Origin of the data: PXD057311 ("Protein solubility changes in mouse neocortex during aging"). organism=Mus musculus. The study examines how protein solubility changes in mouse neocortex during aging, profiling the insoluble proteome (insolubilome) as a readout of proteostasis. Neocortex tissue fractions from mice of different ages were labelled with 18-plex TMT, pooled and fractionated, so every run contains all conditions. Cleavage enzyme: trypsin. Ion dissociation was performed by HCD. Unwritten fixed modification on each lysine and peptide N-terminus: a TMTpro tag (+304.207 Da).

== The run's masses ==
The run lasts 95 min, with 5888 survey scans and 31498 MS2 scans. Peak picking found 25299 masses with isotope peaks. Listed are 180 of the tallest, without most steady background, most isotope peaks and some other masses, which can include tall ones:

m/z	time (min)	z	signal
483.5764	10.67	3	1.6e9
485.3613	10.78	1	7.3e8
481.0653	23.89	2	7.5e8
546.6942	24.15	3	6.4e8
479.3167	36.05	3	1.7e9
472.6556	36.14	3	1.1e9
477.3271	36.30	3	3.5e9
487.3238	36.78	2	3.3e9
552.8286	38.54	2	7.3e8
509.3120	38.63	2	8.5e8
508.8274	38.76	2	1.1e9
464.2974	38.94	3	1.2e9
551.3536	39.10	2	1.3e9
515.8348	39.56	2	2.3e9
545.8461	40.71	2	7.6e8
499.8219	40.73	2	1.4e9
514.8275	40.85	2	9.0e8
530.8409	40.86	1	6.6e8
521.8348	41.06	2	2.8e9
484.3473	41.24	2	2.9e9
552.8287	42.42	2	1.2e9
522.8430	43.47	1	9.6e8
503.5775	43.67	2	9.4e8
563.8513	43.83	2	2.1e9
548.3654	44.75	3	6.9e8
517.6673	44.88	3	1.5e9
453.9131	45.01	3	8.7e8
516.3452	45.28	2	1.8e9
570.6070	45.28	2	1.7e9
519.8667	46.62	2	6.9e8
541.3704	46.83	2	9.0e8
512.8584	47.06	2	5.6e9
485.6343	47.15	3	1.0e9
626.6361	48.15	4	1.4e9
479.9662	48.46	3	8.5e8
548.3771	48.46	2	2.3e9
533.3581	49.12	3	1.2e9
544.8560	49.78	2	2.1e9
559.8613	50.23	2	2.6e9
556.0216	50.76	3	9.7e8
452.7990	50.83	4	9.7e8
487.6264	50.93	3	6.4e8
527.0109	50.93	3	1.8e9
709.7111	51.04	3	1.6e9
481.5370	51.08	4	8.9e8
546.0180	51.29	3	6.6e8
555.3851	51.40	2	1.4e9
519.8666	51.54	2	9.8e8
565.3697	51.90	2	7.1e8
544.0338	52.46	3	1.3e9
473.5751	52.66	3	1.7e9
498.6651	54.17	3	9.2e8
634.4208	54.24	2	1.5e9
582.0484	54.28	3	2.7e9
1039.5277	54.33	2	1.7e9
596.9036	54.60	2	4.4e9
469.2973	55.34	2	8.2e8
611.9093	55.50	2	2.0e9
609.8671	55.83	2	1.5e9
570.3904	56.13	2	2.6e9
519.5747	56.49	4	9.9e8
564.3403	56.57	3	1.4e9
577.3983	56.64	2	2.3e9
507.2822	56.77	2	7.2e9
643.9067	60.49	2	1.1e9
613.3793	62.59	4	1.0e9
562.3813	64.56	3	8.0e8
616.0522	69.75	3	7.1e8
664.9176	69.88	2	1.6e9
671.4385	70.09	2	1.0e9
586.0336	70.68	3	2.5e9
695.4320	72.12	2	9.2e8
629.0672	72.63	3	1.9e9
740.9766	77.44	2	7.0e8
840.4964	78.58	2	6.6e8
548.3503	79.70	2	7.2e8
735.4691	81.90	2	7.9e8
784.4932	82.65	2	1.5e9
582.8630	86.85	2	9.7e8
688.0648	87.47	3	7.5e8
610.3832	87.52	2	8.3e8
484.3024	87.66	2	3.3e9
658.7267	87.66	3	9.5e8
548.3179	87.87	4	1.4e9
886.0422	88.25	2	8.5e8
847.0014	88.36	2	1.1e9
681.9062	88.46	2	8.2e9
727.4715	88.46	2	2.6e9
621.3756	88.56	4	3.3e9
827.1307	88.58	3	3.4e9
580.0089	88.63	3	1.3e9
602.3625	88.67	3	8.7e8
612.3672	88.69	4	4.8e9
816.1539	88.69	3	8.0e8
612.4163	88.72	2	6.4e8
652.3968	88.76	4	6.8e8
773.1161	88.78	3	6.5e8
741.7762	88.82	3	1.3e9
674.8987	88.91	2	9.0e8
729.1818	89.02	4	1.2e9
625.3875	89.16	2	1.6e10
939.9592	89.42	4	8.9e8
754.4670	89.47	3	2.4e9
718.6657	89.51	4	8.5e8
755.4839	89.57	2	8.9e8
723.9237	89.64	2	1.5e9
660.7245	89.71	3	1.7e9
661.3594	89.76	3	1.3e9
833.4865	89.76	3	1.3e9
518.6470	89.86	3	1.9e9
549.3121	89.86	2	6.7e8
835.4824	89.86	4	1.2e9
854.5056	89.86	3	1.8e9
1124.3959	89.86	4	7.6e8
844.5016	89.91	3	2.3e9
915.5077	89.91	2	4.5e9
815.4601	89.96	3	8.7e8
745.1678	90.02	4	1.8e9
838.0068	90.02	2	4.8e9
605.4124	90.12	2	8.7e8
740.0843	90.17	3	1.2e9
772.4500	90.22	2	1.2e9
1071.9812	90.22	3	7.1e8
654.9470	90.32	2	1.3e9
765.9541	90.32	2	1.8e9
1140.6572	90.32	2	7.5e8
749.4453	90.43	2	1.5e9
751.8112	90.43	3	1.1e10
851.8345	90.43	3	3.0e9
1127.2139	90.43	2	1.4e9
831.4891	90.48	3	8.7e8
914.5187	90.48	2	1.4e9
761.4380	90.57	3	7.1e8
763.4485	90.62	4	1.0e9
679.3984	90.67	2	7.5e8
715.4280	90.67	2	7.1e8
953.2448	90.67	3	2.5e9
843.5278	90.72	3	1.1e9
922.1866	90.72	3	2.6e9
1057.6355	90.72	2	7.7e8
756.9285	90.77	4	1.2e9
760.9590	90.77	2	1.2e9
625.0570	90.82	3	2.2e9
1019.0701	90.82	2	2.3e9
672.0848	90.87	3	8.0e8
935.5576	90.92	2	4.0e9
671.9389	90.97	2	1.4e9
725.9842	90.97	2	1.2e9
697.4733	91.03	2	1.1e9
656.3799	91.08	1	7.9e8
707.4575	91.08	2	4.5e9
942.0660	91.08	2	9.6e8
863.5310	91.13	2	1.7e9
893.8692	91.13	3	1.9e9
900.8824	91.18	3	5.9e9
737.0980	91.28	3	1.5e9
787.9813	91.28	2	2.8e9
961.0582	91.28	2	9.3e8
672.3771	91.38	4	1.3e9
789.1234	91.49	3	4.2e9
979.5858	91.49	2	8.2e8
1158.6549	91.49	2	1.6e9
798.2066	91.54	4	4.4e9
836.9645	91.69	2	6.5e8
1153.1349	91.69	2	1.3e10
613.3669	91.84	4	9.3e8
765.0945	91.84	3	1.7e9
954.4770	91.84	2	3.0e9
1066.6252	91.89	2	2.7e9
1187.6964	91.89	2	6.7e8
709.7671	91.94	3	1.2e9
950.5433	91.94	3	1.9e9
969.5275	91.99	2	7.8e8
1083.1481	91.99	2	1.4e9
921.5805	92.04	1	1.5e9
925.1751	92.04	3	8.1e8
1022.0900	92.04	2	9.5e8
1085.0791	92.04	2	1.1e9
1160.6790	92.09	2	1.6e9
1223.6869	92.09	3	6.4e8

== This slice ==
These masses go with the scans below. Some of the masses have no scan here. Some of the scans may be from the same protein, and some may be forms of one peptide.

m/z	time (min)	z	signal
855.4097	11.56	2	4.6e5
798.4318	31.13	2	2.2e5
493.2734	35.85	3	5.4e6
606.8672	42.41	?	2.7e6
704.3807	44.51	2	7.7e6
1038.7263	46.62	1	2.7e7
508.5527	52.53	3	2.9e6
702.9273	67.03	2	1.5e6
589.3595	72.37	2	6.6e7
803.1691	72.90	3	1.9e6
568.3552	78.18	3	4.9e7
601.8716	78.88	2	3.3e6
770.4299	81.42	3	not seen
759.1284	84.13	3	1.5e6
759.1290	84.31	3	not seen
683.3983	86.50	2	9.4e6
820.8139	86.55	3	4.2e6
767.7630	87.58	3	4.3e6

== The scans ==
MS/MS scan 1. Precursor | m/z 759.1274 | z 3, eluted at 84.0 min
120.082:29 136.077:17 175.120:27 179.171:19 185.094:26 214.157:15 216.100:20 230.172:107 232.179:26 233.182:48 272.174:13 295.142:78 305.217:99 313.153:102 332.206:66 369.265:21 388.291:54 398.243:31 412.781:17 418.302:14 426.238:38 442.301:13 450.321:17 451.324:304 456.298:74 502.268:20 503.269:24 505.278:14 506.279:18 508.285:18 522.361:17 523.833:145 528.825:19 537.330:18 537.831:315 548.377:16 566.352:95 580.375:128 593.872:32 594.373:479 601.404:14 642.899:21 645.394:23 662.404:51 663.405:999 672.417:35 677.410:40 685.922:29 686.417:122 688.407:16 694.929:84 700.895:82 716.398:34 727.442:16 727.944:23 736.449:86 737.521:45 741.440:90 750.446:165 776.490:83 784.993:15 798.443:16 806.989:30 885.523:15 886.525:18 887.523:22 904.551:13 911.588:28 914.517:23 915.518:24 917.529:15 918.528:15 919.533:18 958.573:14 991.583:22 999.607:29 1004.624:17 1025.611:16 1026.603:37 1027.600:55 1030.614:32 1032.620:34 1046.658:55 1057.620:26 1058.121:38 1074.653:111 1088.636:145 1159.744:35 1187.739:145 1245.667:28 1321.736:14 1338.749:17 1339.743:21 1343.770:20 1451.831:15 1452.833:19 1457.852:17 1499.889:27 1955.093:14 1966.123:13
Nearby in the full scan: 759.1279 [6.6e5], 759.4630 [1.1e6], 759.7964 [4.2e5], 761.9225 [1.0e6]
ID: KSSYLPSQIPDK
Match confidence: confident, 99%
Fragment assignments: 663.405 (y3) | 594.373 (b5++) | 537.831 (b4++) | 451.324 (y1) | 750.446 (b8++) | 1088.636 (y7) | 1187.739 (b5) | 686.417 (b7++) | 1074.653 (b4) | 313.153 (internal-PSQ) | 305.217 (whole tag) | 566.352 (y2) | 741.440 (b8-H2O++) | 776.490 (y4) | 295.142 (internal-PSQ-H2O) | 456.298 (b3++) | 332.206 (y3++) | 1046.658 (a4) | 737.521 (b1) | 677.410 (b7-H2O++) | 426.238 (internal-LPSQ) | 1159.744 (a5) | 806.989 (b9++) | 911.588 (b3) | 1499.889 (b8) | 185.094 (internal-PS) | 1057.620 (b4-NH3) | 645.394 (y3-H2O) | 991.583 (y6) | 887.523 (y5-NH3) | 369.265 (b1++) | 642.899 (b6++) | 216.100 (internal-SQ) | 528.825 (b4-H2O++) | 1452.833 (y10 M+1) | 136.077 (imm Y) | 412.781 (b2++) | 1451.831 (y10) | 904.551 (y5)

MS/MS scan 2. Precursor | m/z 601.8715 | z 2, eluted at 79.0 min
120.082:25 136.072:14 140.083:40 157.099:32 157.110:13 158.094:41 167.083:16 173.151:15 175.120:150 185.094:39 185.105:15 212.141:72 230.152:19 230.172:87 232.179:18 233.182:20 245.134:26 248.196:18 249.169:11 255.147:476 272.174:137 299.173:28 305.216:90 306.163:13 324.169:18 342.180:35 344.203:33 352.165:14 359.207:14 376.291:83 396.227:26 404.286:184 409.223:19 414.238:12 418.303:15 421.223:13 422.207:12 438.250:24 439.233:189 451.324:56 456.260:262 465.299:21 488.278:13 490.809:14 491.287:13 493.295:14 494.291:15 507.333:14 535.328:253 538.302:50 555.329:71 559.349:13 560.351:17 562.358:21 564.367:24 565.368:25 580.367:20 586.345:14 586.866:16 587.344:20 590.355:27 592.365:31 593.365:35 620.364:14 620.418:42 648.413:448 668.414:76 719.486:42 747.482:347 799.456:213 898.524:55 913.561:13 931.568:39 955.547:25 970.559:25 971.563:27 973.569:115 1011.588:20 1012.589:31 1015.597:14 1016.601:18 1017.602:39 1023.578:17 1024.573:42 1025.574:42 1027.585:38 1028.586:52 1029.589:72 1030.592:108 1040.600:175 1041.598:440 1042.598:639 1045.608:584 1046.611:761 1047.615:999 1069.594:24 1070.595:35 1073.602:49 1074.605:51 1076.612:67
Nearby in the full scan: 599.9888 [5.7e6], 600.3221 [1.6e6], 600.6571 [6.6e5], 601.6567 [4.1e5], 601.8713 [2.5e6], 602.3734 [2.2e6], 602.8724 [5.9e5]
ID: VMLVPSPR
Match confidence: confident, 99%
Fragment assignments: 255.147 (y2-NH3) | 648.413 (b3) | 747.482 (b4) | 456.260 (y4) | 535.328 (b2) | 799.456 (y7) | 439.233 (y4-NH3) | 404.286 (b1) | 175.120 (y1) | 272.174 (y2) | 305.216 (whole tag) | 376.291 (a1) | 668.414 (y6) | 555.329 (y5) | 538.302 (y5-NH3) | 620.418 (a3) | 719.486 (a4) | 158.094 (y1-NH3) | 931.568 (b6) | 342.180 (y3-NH3) | 344.203 (internal-MLV) | 438.250 (y4-H2O) | 507.333 (a2) | 359.207 (y3) | 913.561 (b6-H2O) | 157.110 (y1-H2O)

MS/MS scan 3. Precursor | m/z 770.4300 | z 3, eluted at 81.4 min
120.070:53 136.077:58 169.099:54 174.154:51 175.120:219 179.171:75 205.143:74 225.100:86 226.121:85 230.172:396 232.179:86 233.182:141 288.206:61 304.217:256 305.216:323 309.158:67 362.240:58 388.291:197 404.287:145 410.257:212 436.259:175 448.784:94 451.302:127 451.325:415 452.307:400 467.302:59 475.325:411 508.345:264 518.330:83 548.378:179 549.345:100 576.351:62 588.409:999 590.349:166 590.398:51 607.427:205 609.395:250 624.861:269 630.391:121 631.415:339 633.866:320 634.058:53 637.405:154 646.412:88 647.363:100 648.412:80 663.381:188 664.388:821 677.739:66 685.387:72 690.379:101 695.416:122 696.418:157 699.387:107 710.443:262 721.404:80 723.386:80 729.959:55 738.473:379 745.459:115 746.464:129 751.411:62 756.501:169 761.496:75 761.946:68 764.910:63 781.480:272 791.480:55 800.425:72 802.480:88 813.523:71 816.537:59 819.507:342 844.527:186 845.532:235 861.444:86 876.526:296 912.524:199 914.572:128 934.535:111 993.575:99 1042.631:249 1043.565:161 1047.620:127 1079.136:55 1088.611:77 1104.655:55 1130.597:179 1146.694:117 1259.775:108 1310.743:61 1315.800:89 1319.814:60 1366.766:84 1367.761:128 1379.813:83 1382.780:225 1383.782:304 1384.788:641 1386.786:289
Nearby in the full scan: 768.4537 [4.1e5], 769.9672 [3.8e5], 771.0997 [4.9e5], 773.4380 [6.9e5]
ID: GLIPAGTQHSMMATTGK
Match confidence: confident, 99%
Fragment assignments: 588.409 (b3) | 451.325 (y1) | 475.325 (b2) | 305.216 (whole tag) | 633.866 (b10++) | 781.480 (y5) | 624.861 (b10-H2O++) | 508.345 (y2) | 710.443 (y4) | 609.395 (y3) | 1042.631 (b8) | 912.524 (y6) | 1130.597 (y8) | 756.501 (b5) | 590.349 (b9++) | 1043.565 (y7) | 914.572 (b7) | 699.387 (b11++) | 690.379 (b11-H2O++) | 861.444 (y14++) | 226.121 (internal-PAG) | 800.425 (b13++) | 813.523 (b6) | 764.910 (b12++) | 362.240 (b1)

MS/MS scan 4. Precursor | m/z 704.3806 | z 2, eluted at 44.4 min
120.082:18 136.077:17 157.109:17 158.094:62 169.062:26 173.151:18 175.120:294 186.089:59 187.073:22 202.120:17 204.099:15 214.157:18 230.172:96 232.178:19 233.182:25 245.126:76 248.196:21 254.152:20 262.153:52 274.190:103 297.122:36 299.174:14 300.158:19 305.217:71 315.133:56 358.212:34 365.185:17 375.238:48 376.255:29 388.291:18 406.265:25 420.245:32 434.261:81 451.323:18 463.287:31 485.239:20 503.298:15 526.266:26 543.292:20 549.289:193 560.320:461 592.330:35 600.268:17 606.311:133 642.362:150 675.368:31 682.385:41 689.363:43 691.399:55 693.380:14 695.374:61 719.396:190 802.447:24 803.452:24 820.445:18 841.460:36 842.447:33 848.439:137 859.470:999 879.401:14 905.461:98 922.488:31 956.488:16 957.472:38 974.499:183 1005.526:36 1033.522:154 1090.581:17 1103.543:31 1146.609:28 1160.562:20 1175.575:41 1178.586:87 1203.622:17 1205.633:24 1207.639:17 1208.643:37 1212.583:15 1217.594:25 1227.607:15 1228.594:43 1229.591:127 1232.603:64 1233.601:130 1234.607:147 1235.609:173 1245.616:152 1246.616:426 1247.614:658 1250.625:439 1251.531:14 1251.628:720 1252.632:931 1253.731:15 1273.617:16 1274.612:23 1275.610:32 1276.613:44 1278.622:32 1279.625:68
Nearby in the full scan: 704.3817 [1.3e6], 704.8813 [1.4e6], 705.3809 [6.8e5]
ID: EDGLEGQISR
Match confidence: confident, 99%
Fragment assignments: 859.470 (y8) | 560.320 (y5) | 175.120 (y1) | 549.289 (b2) | 719.396 (b4) | 974.499 (y9) | 1033.522 (b7) | 848.439 (b5) | 606.311 (b3) | 905.461 (b6) | 434.261 (b1) | 245.126 (y2-NH3) | 305.217 (whole tag) | 158.094 (y1-NH3) | 695.374 (precursor-H2O++) | 315.133 (internal-EGQ) | 691.399 (a4) | 262.153 (y2) | 375.238 (y3) | 689.363 (y6) | 957.472 (y9-NH3) | 297.122 (internal-EGQ-H2O) | 1005.526 (a7) | 841.460 (y8-H2O) | 358.212 (y3-NH3) | 842.447 (y8-NH3) | 1146.609 (b8) | 406.265 (a1) | 803.452 (y7 M+1) | 802.447 (y7) | 543.292 (y5-NH3) | 300.158 (internal-GLE) | 820.445 (a5) | 157.109 (y1-H2O) | 956.488 (y9-H2O) | 503.298 (y4) | 299.174 (internal-GQI)

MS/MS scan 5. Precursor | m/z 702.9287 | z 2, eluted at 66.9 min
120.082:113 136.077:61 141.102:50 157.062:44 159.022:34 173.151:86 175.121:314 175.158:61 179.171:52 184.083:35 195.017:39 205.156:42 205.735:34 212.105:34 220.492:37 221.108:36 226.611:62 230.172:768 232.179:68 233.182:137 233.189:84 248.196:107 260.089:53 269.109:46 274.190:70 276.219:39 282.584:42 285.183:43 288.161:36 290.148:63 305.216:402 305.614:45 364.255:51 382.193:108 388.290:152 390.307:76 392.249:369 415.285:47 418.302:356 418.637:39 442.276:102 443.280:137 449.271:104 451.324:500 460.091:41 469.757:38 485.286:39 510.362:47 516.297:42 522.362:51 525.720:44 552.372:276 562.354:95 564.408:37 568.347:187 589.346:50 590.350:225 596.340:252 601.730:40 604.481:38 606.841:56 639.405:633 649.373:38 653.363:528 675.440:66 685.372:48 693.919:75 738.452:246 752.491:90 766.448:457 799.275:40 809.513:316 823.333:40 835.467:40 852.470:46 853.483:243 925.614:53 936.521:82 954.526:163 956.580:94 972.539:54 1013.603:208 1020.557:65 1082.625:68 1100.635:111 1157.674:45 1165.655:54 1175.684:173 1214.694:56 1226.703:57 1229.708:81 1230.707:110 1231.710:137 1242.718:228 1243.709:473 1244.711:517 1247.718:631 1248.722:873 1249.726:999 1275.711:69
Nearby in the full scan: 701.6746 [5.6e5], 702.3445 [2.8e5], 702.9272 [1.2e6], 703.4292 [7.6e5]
ID: SGFGISTK
Match confidence: confident, 99%
Fragment assignments: 639.405 (y3) | 653.363 (b4) | 451.324 (y1) | 766.448 (b5) | 305.216 (whole tag) | 392.249 (b1) | 809.513 (y5) | 552.372 (y2) | 596.340 (b3) | 738.452 (a5) | 853.483 (b6) | 1013.603 (y7) | 568.347 (a3) | 954.526 (b7) | 120.082 (imm F) | 449.271 (b2) | 956.580 (y6) | 752.491 (y4) | 936.521 (b7-H2O) | 693.919 (precursor-H2O++) | 364.255 (a1) | 835.467 (b6-H2O)

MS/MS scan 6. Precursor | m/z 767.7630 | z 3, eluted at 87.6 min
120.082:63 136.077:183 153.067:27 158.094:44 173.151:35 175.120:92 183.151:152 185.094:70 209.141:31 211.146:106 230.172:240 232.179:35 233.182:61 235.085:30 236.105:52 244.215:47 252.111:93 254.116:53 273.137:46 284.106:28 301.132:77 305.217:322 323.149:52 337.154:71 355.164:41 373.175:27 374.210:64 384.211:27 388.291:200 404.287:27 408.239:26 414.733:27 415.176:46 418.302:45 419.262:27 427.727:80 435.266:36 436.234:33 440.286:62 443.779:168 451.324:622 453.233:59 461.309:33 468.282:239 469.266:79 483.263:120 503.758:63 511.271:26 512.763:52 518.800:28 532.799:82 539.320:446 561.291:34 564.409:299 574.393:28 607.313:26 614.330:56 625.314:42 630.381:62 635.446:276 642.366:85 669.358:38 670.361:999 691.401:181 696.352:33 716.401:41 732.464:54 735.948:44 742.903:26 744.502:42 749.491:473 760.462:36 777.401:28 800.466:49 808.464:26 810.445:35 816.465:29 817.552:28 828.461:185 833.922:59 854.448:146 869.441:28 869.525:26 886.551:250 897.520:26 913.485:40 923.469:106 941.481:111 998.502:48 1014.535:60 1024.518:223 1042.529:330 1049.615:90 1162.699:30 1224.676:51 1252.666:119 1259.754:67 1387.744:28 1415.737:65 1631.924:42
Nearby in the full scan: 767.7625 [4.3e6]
ID: YAMPSSTPLYHNAIK
Match confidence: confident, 99%
Fragment assignments: 670.361 (b3) | 451.324 (y1) | 749.491 (y4) | 539.320 (b2) | 1042.529 (b7) | 305.217 (whole tag) | 564.409 (y2) | 635.446 (y3) | 886.551 (y5) | 468.282 (b1) | 1024.518 (b7-H2O) | 136.077 (imm Y) | 443.779 (y5++) | 183.151 (internal-PL-CO) | 854.448 (b5) | 1252.666 (b9) | 941.481 (b6) | 923.469 (b6-H2O) | 211.146 (internal-PL) | 252.111 (internal-HN) | 1049.615 (y6) | 642.366 (a3) | 301.132 (internal-YH) | 185.094 (internal-PS) | 1259.754 (y8) | 1415.737 (b10) | 374.210 (internal-PLY) | 440.286 (a1) | 630.381 (y8++) | 1014.535 (a7) | 833.922 (b12++) | 732.464 (y4-NH3) | 323.149 (internal-HNA) | 1224.676 (a9) | 415.176 (internal-YHN) | 273.137 (internal-YH-CO) | 625.314 (internal-PLYHN) | 1631.924 (y12) | 913.485 (a6) | 435.266 (y5-NH3++) | 436.234 (internal-HNAI) | 696.352 (internal-PLYHNA) | 1162.699 (y7) | 816.465 (y12++) | 1387.744 (a10) | 869.441 (b13++) | 373.175 (internal-PSST) | 869.525 (y5-NH3) | 511.271 (internal-PLYH)

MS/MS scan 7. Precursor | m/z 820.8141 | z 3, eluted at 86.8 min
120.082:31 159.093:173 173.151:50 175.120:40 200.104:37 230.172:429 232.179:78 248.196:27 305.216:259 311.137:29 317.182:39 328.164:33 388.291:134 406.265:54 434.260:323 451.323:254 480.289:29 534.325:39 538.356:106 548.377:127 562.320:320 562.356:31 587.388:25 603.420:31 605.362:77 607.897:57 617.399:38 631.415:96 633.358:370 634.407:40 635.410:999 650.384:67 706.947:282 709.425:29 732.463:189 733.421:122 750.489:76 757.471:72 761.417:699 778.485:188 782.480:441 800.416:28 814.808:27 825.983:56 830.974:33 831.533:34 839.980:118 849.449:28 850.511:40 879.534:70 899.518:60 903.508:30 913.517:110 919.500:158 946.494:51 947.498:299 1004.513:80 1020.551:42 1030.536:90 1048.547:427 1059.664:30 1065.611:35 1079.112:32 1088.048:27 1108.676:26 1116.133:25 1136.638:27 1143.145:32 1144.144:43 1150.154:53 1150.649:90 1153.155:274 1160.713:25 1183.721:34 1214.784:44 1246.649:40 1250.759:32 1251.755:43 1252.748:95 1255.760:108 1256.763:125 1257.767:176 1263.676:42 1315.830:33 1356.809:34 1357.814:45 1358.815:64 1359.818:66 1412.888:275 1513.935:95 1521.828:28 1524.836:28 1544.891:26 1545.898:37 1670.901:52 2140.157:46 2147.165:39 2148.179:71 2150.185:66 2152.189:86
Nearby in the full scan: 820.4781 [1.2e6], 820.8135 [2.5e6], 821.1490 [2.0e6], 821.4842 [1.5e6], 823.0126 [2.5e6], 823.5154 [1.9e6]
ID: EQAQWTPTKFPSK
Match confidence: confident, 99%
Fragment assignments: 635.410 (y3) | 761.417 (b4) | 782.480 (y4) | 1048.547 (b6) | 633.358 (b3) | 434.260 (b1) | 562.320 (b2) | 947.498 (b5) | 706.947 (y7++) | 1412.888 (y7) | 305.216 (whole tag) | 451.323 (y1) | 732.463 (internal-TPTK) | 778.485 (internal-PTKF) | 159.093 (imm W) | 919.500 (a5) | 733.421 (a4) | 839.980 (b9++) | 913.517 (b10++) | 538.356 (y2) | 631.415 (internal-PTK) | 1513.935 (y8) | 1030.536 (b6-H2O) | 605.362 (a3) | 757.471 (y8++) | 607.897 (y5++) | 406.265 (a1) | 1214.784 (y5) | 1020.551 (a6) | 850.511 (y9++) | 1246.649 (b8) | 534.325 (a2) | 617.399 (y3-H2O) | 200.104 (internal-QA) | 1315.830 (y6) | 830.974 (b9-H2O++) | 328.164 (internal-QAQ) | 120.082 (imm F) | 814.808 (precursor-H2O+++)

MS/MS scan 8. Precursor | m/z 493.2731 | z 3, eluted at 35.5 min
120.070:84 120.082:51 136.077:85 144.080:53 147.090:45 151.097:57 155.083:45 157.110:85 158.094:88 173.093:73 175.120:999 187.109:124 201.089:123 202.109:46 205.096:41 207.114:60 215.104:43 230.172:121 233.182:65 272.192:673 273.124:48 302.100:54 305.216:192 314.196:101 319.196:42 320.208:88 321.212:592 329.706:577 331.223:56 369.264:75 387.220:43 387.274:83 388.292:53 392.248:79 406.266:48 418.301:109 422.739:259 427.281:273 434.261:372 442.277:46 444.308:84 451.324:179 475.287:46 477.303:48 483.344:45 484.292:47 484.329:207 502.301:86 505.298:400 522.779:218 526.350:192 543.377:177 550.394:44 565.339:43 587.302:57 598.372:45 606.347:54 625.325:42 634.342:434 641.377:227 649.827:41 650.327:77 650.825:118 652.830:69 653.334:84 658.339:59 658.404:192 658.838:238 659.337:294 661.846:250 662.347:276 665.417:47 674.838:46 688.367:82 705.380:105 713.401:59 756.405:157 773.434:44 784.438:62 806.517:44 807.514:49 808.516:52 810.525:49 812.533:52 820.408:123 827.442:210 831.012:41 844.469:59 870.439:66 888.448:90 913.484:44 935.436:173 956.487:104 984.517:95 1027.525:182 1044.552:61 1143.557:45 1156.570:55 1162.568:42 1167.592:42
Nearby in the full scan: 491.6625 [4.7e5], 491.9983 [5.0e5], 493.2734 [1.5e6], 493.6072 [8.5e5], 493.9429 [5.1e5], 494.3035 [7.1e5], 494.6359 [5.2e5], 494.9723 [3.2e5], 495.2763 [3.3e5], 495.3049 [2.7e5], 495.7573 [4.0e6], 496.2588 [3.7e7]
ID: EAEADDVLRR
Match confidence: confident, 99%
Fragment assignments: 175.120 (y1) | 272.192 (y4++) | 329.706 (y5++) | 634.342 (b3) | 505.298 (b2) | 434.261 (b1) | 427.281 (y3-NH3) | 422.739 (y7++) | 641.377 (y5-NH3) | 522.779 (y9++) | 827.442 (y7-NH3) | 305.216 (whole tag) | 658.404 (y5) | 526.350 (y4-NH3) | 1027.525 (y9-NH3) | 543.377 (y4) | 935.436 (b6) | 756.405 (y6-NH3) | 187.109 (internal-DV-CO) | 820.408 (b5) | 201.089 (internal-AE) | 705.380 (b4) | 956.487 (y8-NH3) | 314.196 (y2-NH3) | 158.094 (y1-NH3) | 157.110 (y1-H2O) | 444.308 (y3) | 369.264 (internal-VLR) | 173.093 (internal-AE-CO) | 1044.552 (y9) | 844.469 (y7) | 331.223 (y2) | 606.347 (a3) | 302.100 (internal-ADD) | 406.266 (a1) | 477.303 (a2) | 484.292 (internal-DVLR) | 773.434 (y6) | 387.220 (y6++) | 215.104 (internal-DV)

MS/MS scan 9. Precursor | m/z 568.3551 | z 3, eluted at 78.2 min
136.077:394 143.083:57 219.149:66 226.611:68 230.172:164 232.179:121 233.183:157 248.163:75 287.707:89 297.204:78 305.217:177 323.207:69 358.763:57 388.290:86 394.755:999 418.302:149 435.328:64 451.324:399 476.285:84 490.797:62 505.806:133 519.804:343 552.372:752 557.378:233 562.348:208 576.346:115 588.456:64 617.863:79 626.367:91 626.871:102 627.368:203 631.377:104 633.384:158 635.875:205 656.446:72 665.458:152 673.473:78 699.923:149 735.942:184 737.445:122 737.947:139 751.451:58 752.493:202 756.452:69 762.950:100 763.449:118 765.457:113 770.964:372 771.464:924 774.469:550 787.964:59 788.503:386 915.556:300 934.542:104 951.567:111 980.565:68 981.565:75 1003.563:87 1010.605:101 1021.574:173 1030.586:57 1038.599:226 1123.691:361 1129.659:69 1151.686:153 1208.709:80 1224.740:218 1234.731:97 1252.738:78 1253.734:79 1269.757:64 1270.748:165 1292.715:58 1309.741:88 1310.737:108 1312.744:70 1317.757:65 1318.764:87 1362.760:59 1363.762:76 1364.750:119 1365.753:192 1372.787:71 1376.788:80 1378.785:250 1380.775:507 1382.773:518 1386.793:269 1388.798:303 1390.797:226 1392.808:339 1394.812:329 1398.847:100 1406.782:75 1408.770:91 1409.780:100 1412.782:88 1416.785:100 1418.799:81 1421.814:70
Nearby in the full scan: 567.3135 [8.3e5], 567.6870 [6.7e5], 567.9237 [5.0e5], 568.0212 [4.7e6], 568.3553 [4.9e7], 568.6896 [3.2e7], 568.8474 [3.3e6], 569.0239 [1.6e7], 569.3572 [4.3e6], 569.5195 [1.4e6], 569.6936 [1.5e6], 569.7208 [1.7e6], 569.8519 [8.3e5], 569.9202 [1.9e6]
ID: IRVDYSITK
Match confidence: confident, 99%
Fragment assignments: 394.755 (b4++) | 552.372 (y2) | 451.324 (y1) | 136.077 (imm Y) | 788.503 (b4) | 1123.691 (a7) | 519.804 (b6++) | 915.556 (y5) | 557.378 (b2-NH3) | 1038.599 (b6) | 1224.740 (a8) | 562.348 (precursor-H2O+++) | 752.493 (y4) | 305.217 (whole tag) | 1021.574 (b6-NH3) | 1151.686 (b7) | 665.458 (y3) | 418.302 (b1) | 576.346 (b7++) | 951.567 (b5) | 934.542 (b5-NH3) | 626.871 (b8++) | 1010.605 (a6) | 1234.731 (b8-H2O) | 287.707 (b2++) | 476.285 (b5++) | 1253.734 (b8 M+1) | 617.863 (b8-H2O++) | 673.473 (b3) | 1252.738 (b8) | 656.446 (b3-NH3) | 1129.659 (y7) | 1030.586 (y6)

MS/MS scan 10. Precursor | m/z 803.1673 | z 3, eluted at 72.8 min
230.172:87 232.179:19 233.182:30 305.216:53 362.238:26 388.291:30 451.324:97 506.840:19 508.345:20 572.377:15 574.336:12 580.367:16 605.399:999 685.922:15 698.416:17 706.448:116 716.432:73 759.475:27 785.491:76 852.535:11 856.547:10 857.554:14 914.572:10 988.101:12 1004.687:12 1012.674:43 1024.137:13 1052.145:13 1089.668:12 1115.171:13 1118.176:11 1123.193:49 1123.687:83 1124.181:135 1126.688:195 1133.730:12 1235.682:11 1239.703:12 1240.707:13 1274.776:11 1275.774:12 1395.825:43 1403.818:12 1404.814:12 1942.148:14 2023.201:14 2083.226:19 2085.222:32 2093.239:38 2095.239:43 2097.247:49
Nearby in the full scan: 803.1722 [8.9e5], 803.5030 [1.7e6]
ID: GPLKEFDKEK
Match confidence: probable, 90%
Fragment assignments: 451.324 (y1) | 305.216 (whole tag) | 1395.825 (b7) | 1012.674 (y3) | 362.238 (b1) | 506.840 (y3++) | 698.416 (b7++) | 580.367 (y2) | 572.377 (b3) | 1004.687 (b4) | 1404.814 (y6 M+1) | 1403.818 (y6) | 1275.774 (y5 M+1) | 1133.730 (b5) | 1274.776 (y5) | 914.572 (b8++)

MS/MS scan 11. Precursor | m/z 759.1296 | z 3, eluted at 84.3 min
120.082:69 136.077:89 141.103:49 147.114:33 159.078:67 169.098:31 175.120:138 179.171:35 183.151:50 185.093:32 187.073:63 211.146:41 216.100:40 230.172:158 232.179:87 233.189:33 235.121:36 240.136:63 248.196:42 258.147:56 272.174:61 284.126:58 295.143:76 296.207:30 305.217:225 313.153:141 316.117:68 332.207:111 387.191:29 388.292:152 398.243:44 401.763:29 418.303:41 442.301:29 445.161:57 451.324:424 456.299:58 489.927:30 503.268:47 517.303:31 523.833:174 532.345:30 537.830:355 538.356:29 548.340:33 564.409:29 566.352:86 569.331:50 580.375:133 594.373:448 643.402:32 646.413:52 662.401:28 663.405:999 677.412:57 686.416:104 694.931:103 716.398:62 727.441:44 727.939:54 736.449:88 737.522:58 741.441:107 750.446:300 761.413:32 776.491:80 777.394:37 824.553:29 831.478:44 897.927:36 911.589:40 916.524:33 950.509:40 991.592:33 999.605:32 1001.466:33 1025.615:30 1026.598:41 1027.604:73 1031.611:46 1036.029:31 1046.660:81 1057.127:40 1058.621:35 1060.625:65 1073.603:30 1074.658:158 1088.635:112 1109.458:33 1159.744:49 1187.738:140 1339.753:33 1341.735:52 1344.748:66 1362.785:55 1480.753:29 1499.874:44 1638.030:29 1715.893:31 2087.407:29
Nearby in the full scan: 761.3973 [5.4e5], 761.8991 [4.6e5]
Same precursor as scan 1 and at about the same time. Recurring here: that scan's b8++, y1, y2, y3, y3++, y4, y6 and y7.
ID: KSSYLPSQIPDK
Match confidence: confident, 99%
Fragment assignments: 663.405 (y3) | 594.373 (b5++) | 451.324 (y1) | 537.830 (b4++) | 750.446 (b8++) | 305.217 (whole tag) | 1074.658 (b4) | 313.153 (internal-PSQ) | 1187.738 (b5) | 1088.635 (y7) | 332.207 (y3++) | 741.441 (b8-H2O++) | 686.416 (b7++) | 136.077 (imm Y) | 566.352 (y2) | 1046.660 (a4) | 776.491 (y4) | 295.143 (internal-PSQ-H2O) | 737.522 (b1) | 456.299 (b3++) | 677.412 (b7-H2O++) | 183.151 (internal-LP-CO) | 1159.744 (a5) | 1499.874 (b8) | 211.146 (internal-LP) | 216.100 (internal-SQ) | 911.589 (b3) | 991.592 (y6) | 548.340 (y2-H2O) | 185.093 (internal-PS) | 761.413 (y11-NH3++) | 824.553 (b2)

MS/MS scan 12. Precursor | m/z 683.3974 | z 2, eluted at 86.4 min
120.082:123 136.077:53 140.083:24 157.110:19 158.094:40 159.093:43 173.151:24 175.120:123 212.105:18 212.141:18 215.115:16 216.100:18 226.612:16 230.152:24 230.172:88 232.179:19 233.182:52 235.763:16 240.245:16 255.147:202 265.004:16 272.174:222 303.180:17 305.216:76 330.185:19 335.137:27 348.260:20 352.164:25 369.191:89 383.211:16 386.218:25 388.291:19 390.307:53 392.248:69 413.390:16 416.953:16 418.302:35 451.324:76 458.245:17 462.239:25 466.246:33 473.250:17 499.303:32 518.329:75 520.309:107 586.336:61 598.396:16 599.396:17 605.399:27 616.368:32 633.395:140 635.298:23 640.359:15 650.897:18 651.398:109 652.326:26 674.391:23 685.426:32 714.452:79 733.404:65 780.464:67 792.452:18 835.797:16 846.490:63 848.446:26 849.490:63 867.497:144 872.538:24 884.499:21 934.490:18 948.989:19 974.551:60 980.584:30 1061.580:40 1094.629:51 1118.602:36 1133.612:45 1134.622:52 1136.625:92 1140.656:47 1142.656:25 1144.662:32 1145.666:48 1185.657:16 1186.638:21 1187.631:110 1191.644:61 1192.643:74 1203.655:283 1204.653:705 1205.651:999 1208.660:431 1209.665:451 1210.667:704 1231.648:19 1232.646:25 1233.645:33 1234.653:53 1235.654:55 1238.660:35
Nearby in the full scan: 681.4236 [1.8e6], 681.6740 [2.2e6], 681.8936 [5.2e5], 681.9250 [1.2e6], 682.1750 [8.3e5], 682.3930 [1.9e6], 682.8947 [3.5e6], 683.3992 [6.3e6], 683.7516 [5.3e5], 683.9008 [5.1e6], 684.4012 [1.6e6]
ID: SQLFSLNPR
Match confidence: confident, 99%
Fragment assignments: 272.174 (y2) | 255.147 (y2-NH3) | 867.497 (b5) | 633.395 (b3) | 120.082 (imm F) | 175.120 (y1) | 520.309 (b2) | 369.191 (y3-NH3) | 305.216 (whole tag) | 392.248 (b1) | 780.464 (b4) | 733.404 (y6) | 846.490 (y7) | 849.490 (b5-H2O) | 586.336 (y5) | 974.551 (y8) | 1094.629 (b7) | 158.094 (y1-NH3) | 616.368 (b3-NH3) | 499.303 (y4) | 980.584 (b6) | 605.399 (a3) | 462.239 (internal-FSLN) | 386.218 (y3) | 674.391 (precursor-H2O++) | 157.110 (y1-H2O)

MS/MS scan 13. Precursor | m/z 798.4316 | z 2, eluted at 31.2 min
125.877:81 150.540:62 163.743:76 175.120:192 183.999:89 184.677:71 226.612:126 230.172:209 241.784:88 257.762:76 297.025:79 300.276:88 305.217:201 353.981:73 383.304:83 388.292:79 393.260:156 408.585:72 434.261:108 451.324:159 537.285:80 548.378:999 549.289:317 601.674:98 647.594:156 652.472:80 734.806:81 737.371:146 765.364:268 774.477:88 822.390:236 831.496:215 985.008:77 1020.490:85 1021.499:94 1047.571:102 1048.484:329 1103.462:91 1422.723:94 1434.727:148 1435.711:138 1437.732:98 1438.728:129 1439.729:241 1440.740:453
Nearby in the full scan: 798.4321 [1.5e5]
ID: EDSEGPEPK
Match confidence: confident, 99%
Fragment assignments: 548.378 (y2) | 1048.484 (b7) | 549.289 (b2) | 765.364 (b4) | 822.390 (b5) | 831.496 (y5) | 305.217 (whole tag) | 451.324 (y1) | 737.371 (a4) | 434.261 (b1) | 1047.571 (y7) | 1021.499 (a7 M+1) | 774.477 (y4) | 1020.490 (a7)

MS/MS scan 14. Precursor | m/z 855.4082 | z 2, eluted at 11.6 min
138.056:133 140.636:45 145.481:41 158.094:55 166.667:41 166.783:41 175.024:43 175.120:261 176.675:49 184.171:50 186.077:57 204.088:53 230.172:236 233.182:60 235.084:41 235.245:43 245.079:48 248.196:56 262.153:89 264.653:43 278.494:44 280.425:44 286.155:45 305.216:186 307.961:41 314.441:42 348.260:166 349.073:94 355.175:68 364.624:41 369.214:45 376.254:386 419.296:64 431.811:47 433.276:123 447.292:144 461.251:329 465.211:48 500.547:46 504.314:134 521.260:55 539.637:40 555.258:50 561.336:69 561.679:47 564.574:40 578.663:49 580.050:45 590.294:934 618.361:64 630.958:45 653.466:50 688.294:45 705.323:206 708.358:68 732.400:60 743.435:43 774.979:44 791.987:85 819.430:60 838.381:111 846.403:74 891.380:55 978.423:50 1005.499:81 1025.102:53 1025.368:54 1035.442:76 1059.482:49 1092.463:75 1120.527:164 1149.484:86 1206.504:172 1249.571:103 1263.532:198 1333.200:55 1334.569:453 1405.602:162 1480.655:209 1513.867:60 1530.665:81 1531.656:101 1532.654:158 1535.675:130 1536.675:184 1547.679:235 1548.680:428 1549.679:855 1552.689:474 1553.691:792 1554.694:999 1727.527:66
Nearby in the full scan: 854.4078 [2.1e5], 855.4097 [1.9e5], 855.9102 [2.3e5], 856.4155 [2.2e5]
ID: AAGGGGGSGEDEAQSR
Match confidence: confident, 99%
Fragment assignments: 590.294 (y5) | 1334.569 (y15) | 376.254 (b1) | 461.251 (y4) | 175.120 (y1) | 705.323 (y6) | 1263.532 (y14) | 305.216 (whole tag) | 1206.504 (y13) | 348.260 (a1) | 1120.527 (b11) | 447.292 (b2) | 504.314 (b3) | 1249.571 (b12) | 262.153 (y2) | 1149.484 (y12) | 1005.499 (b10) | 1035.442 (y10) | 1092.463 (y11) | 846.403 (precursor-H2O++) | 561.336 (b4) | 618.361 (b5) | 419.296 (a2) | 732.400 (b7) | 819.430 (b8) | 891.380 (y8) | 158.094 (y1-NH3) | 978.423 (y9) | 688.294 (y6-NH3)

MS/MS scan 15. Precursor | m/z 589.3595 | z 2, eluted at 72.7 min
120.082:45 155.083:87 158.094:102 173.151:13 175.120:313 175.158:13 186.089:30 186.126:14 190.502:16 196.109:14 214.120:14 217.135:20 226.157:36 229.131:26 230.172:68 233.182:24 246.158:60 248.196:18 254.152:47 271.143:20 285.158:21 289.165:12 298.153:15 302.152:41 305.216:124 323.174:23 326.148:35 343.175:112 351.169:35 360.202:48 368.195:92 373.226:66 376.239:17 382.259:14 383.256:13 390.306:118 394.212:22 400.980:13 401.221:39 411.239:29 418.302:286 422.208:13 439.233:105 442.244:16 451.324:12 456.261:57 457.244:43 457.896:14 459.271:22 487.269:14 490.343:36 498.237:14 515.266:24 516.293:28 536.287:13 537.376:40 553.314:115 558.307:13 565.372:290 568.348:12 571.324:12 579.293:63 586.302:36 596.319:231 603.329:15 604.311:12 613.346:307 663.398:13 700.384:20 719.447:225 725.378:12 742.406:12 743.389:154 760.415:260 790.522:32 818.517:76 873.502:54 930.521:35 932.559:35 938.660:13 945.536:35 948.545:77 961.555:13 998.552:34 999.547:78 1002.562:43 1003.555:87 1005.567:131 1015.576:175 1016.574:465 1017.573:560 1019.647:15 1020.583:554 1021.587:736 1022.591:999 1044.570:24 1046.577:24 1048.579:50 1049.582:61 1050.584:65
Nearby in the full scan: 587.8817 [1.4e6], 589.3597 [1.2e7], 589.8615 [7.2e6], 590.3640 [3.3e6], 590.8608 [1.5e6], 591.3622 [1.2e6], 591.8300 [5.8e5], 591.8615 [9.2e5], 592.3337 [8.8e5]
ID: IFPGVNAR
Match confidence: confident, 99%
Fragment assignments: 175.120 (y1) | 613.346 (y6) | 565.372 (b2) | 418.302 (b1) | 760.415 (y7) | 596.319 (y6-NH3) | 719.447 (b4) | 743.389 (y7-NH3) | 305.216 (whole tag) | 390.306 (a1) | 343.175 (y3-NH3) | 439.233 (internal-PGVNA) | 158.094 (y1-NH3) | 368.195 (internal-PGVN) | 818.517 (b5) | 246.158 (y2) | 360.202 (y3) | 254.152 (internal-PGV) | 120.082 (imm F) | 302.152 (internal-FPG) | 537.376 (a2) | 401.221 (internal-FPGV) | 932.559 (b6) | 790.522 (a5) | 516.293 (y5) | 229.131 (y2-NH3) | 459.271 (y4) | 285.158 (internal-VNA) | 271.143 (internal-GVN) | 442.244 (y4-NH3)

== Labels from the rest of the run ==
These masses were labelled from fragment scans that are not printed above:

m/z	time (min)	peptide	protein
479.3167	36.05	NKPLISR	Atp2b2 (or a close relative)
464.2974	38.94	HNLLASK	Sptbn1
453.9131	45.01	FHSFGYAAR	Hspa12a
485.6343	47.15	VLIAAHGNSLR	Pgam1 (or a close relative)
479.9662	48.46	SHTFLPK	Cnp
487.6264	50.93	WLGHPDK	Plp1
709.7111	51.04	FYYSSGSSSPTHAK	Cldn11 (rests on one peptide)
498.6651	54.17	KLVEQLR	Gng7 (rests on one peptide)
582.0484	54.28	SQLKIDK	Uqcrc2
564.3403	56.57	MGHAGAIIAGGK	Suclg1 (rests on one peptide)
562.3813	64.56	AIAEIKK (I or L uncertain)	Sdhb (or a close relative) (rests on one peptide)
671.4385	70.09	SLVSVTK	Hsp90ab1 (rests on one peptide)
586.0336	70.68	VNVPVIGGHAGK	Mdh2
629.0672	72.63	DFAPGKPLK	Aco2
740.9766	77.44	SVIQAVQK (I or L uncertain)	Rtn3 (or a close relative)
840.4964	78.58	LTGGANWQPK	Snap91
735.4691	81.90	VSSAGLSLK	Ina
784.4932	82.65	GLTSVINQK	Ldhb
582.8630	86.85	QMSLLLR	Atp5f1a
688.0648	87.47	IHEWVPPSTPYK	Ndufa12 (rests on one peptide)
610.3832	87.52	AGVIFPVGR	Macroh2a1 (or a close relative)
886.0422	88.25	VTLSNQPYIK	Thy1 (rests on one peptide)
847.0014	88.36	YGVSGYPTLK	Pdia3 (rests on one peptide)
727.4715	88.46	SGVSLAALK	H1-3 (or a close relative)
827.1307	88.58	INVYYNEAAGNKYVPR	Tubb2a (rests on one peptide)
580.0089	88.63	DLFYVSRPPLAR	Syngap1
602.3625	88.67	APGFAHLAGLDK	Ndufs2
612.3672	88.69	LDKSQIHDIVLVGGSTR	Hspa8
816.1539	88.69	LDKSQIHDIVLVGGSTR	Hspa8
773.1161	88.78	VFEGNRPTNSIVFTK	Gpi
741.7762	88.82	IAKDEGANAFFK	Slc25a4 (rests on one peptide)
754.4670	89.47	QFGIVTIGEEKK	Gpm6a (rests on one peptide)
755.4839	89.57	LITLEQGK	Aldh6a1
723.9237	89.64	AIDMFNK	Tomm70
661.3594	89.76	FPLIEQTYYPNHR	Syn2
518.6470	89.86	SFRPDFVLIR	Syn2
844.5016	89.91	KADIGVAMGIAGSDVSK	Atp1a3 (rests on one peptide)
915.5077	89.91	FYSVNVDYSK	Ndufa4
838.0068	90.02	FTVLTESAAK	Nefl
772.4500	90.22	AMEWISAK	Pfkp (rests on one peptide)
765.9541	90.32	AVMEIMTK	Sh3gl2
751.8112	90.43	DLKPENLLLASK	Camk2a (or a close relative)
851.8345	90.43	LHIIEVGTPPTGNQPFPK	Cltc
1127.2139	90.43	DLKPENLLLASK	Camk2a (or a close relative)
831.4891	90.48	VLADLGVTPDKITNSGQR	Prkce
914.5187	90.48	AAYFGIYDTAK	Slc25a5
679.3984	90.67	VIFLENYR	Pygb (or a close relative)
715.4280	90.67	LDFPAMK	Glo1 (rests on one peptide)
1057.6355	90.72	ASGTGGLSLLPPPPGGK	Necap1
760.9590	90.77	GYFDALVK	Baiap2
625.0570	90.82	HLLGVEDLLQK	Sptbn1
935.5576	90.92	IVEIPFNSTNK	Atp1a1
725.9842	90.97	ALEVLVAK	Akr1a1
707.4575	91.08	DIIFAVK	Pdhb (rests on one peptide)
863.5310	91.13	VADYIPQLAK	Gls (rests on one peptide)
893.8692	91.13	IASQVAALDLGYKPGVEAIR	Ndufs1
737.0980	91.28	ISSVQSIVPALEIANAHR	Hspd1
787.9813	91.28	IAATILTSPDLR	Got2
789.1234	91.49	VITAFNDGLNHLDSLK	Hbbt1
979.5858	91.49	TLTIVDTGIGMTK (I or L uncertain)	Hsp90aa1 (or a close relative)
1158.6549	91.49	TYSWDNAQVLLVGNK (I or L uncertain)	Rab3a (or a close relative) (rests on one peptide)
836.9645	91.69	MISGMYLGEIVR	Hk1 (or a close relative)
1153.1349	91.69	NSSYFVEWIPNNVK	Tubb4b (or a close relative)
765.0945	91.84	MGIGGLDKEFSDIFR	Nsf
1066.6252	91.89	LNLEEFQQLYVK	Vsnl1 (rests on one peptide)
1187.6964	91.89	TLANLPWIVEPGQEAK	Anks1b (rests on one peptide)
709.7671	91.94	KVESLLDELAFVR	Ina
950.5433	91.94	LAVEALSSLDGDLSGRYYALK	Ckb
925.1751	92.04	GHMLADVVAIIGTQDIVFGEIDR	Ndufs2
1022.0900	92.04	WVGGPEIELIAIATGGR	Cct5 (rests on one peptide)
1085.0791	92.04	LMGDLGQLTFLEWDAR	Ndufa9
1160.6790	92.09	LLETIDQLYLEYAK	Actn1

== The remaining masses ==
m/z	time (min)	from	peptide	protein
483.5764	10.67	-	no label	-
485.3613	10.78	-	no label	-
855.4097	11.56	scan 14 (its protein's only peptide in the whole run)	AAGGGGGSGEDEAQSR	Golph3 (rests on one peptide)
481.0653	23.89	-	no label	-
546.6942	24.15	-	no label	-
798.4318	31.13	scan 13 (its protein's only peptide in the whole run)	EDSEGPEPK	Macrod2 (rests on one peptide)
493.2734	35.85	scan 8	EAEADDVLRR	Cacna1b
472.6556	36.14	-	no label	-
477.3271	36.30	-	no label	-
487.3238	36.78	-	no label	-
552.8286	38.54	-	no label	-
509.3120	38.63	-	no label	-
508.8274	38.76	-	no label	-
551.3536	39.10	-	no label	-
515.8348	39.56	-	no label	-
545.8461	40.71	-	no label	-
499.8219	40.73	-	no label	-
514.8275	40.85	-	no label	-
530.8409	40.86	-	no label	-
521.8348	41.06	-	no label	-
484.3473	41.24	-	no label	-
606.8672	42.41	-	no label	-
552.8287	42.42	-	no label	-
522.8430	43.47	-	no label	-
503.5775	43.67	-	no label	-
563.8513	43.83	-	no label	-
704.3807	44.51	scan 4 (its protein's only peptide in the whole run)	EDGLEGQISR	Necab2 (rests on one peptide)
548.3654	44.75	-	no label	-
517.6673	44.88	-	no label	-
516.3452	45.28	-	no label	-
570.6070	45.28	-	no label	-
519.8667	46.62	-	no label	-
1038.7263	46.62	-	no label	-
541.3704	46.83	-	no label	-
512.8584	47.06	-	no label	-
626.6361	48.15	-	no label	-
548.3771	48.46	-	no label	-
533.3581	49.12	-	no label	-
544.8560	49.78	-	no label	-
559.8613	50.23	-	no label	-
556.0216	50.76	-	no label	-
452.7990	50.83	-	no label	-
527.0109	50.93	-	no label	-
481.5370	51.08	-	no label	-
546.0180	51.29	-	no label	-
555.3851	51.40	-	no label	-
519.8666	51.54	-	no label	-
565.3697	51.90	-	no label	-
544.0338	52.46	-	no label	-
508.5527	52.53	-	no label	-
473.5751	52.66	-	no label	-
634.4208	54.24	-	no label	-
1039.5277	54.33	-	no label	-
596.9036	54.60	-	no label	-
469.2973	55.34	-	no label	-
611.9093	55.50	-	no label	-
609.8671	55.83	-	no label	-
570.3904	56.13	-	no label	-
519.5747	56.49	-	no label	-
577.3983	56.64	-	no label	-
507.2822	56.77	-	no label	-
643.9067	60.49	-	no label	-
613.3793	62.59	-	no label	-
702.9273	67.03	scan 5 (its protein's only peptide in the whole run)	SGFGISTK	Fa2h (rests on one peptide)
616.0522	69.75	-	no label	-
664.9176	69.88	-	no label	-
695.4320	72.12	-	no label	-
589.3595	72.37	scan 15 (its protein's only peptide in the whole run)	IFPGVNAR	Atg7 (rests on one peptide)
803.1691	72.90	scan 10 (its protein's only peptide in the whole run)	GPLKEFDKEK	Mlc1 (rests on one peptide)
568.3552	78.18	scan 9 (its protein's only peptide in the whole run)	IRVDYSITK	Tra2a (rests on one peptide)
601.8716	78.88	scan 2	VMLVPSPR	Bltp1
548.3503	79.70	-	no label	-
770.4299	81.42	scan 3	GLIPAGTQHSMMATTGK	Prrc2c
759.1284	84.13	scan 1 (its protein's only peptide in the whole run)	KSSYLPSQIPDK	Peak1 (rests on one peptide)
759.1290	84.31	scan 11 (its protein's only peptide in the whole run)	KSSYLPSQIPDK	Peak1 (rests on one peptide)
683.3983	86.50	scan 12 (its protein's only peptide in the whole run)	SQLFSLNPR	Pcdhga11 (rests on one peptide)
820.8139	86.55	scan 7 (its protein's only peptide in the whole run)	EQAQWTPTKFPSK	Cep170 (rests on one peptide)
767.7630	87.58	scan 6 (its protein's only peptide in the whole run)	YAMPSSTPLYHNAIK	Bcl9l (rests on one peptide)
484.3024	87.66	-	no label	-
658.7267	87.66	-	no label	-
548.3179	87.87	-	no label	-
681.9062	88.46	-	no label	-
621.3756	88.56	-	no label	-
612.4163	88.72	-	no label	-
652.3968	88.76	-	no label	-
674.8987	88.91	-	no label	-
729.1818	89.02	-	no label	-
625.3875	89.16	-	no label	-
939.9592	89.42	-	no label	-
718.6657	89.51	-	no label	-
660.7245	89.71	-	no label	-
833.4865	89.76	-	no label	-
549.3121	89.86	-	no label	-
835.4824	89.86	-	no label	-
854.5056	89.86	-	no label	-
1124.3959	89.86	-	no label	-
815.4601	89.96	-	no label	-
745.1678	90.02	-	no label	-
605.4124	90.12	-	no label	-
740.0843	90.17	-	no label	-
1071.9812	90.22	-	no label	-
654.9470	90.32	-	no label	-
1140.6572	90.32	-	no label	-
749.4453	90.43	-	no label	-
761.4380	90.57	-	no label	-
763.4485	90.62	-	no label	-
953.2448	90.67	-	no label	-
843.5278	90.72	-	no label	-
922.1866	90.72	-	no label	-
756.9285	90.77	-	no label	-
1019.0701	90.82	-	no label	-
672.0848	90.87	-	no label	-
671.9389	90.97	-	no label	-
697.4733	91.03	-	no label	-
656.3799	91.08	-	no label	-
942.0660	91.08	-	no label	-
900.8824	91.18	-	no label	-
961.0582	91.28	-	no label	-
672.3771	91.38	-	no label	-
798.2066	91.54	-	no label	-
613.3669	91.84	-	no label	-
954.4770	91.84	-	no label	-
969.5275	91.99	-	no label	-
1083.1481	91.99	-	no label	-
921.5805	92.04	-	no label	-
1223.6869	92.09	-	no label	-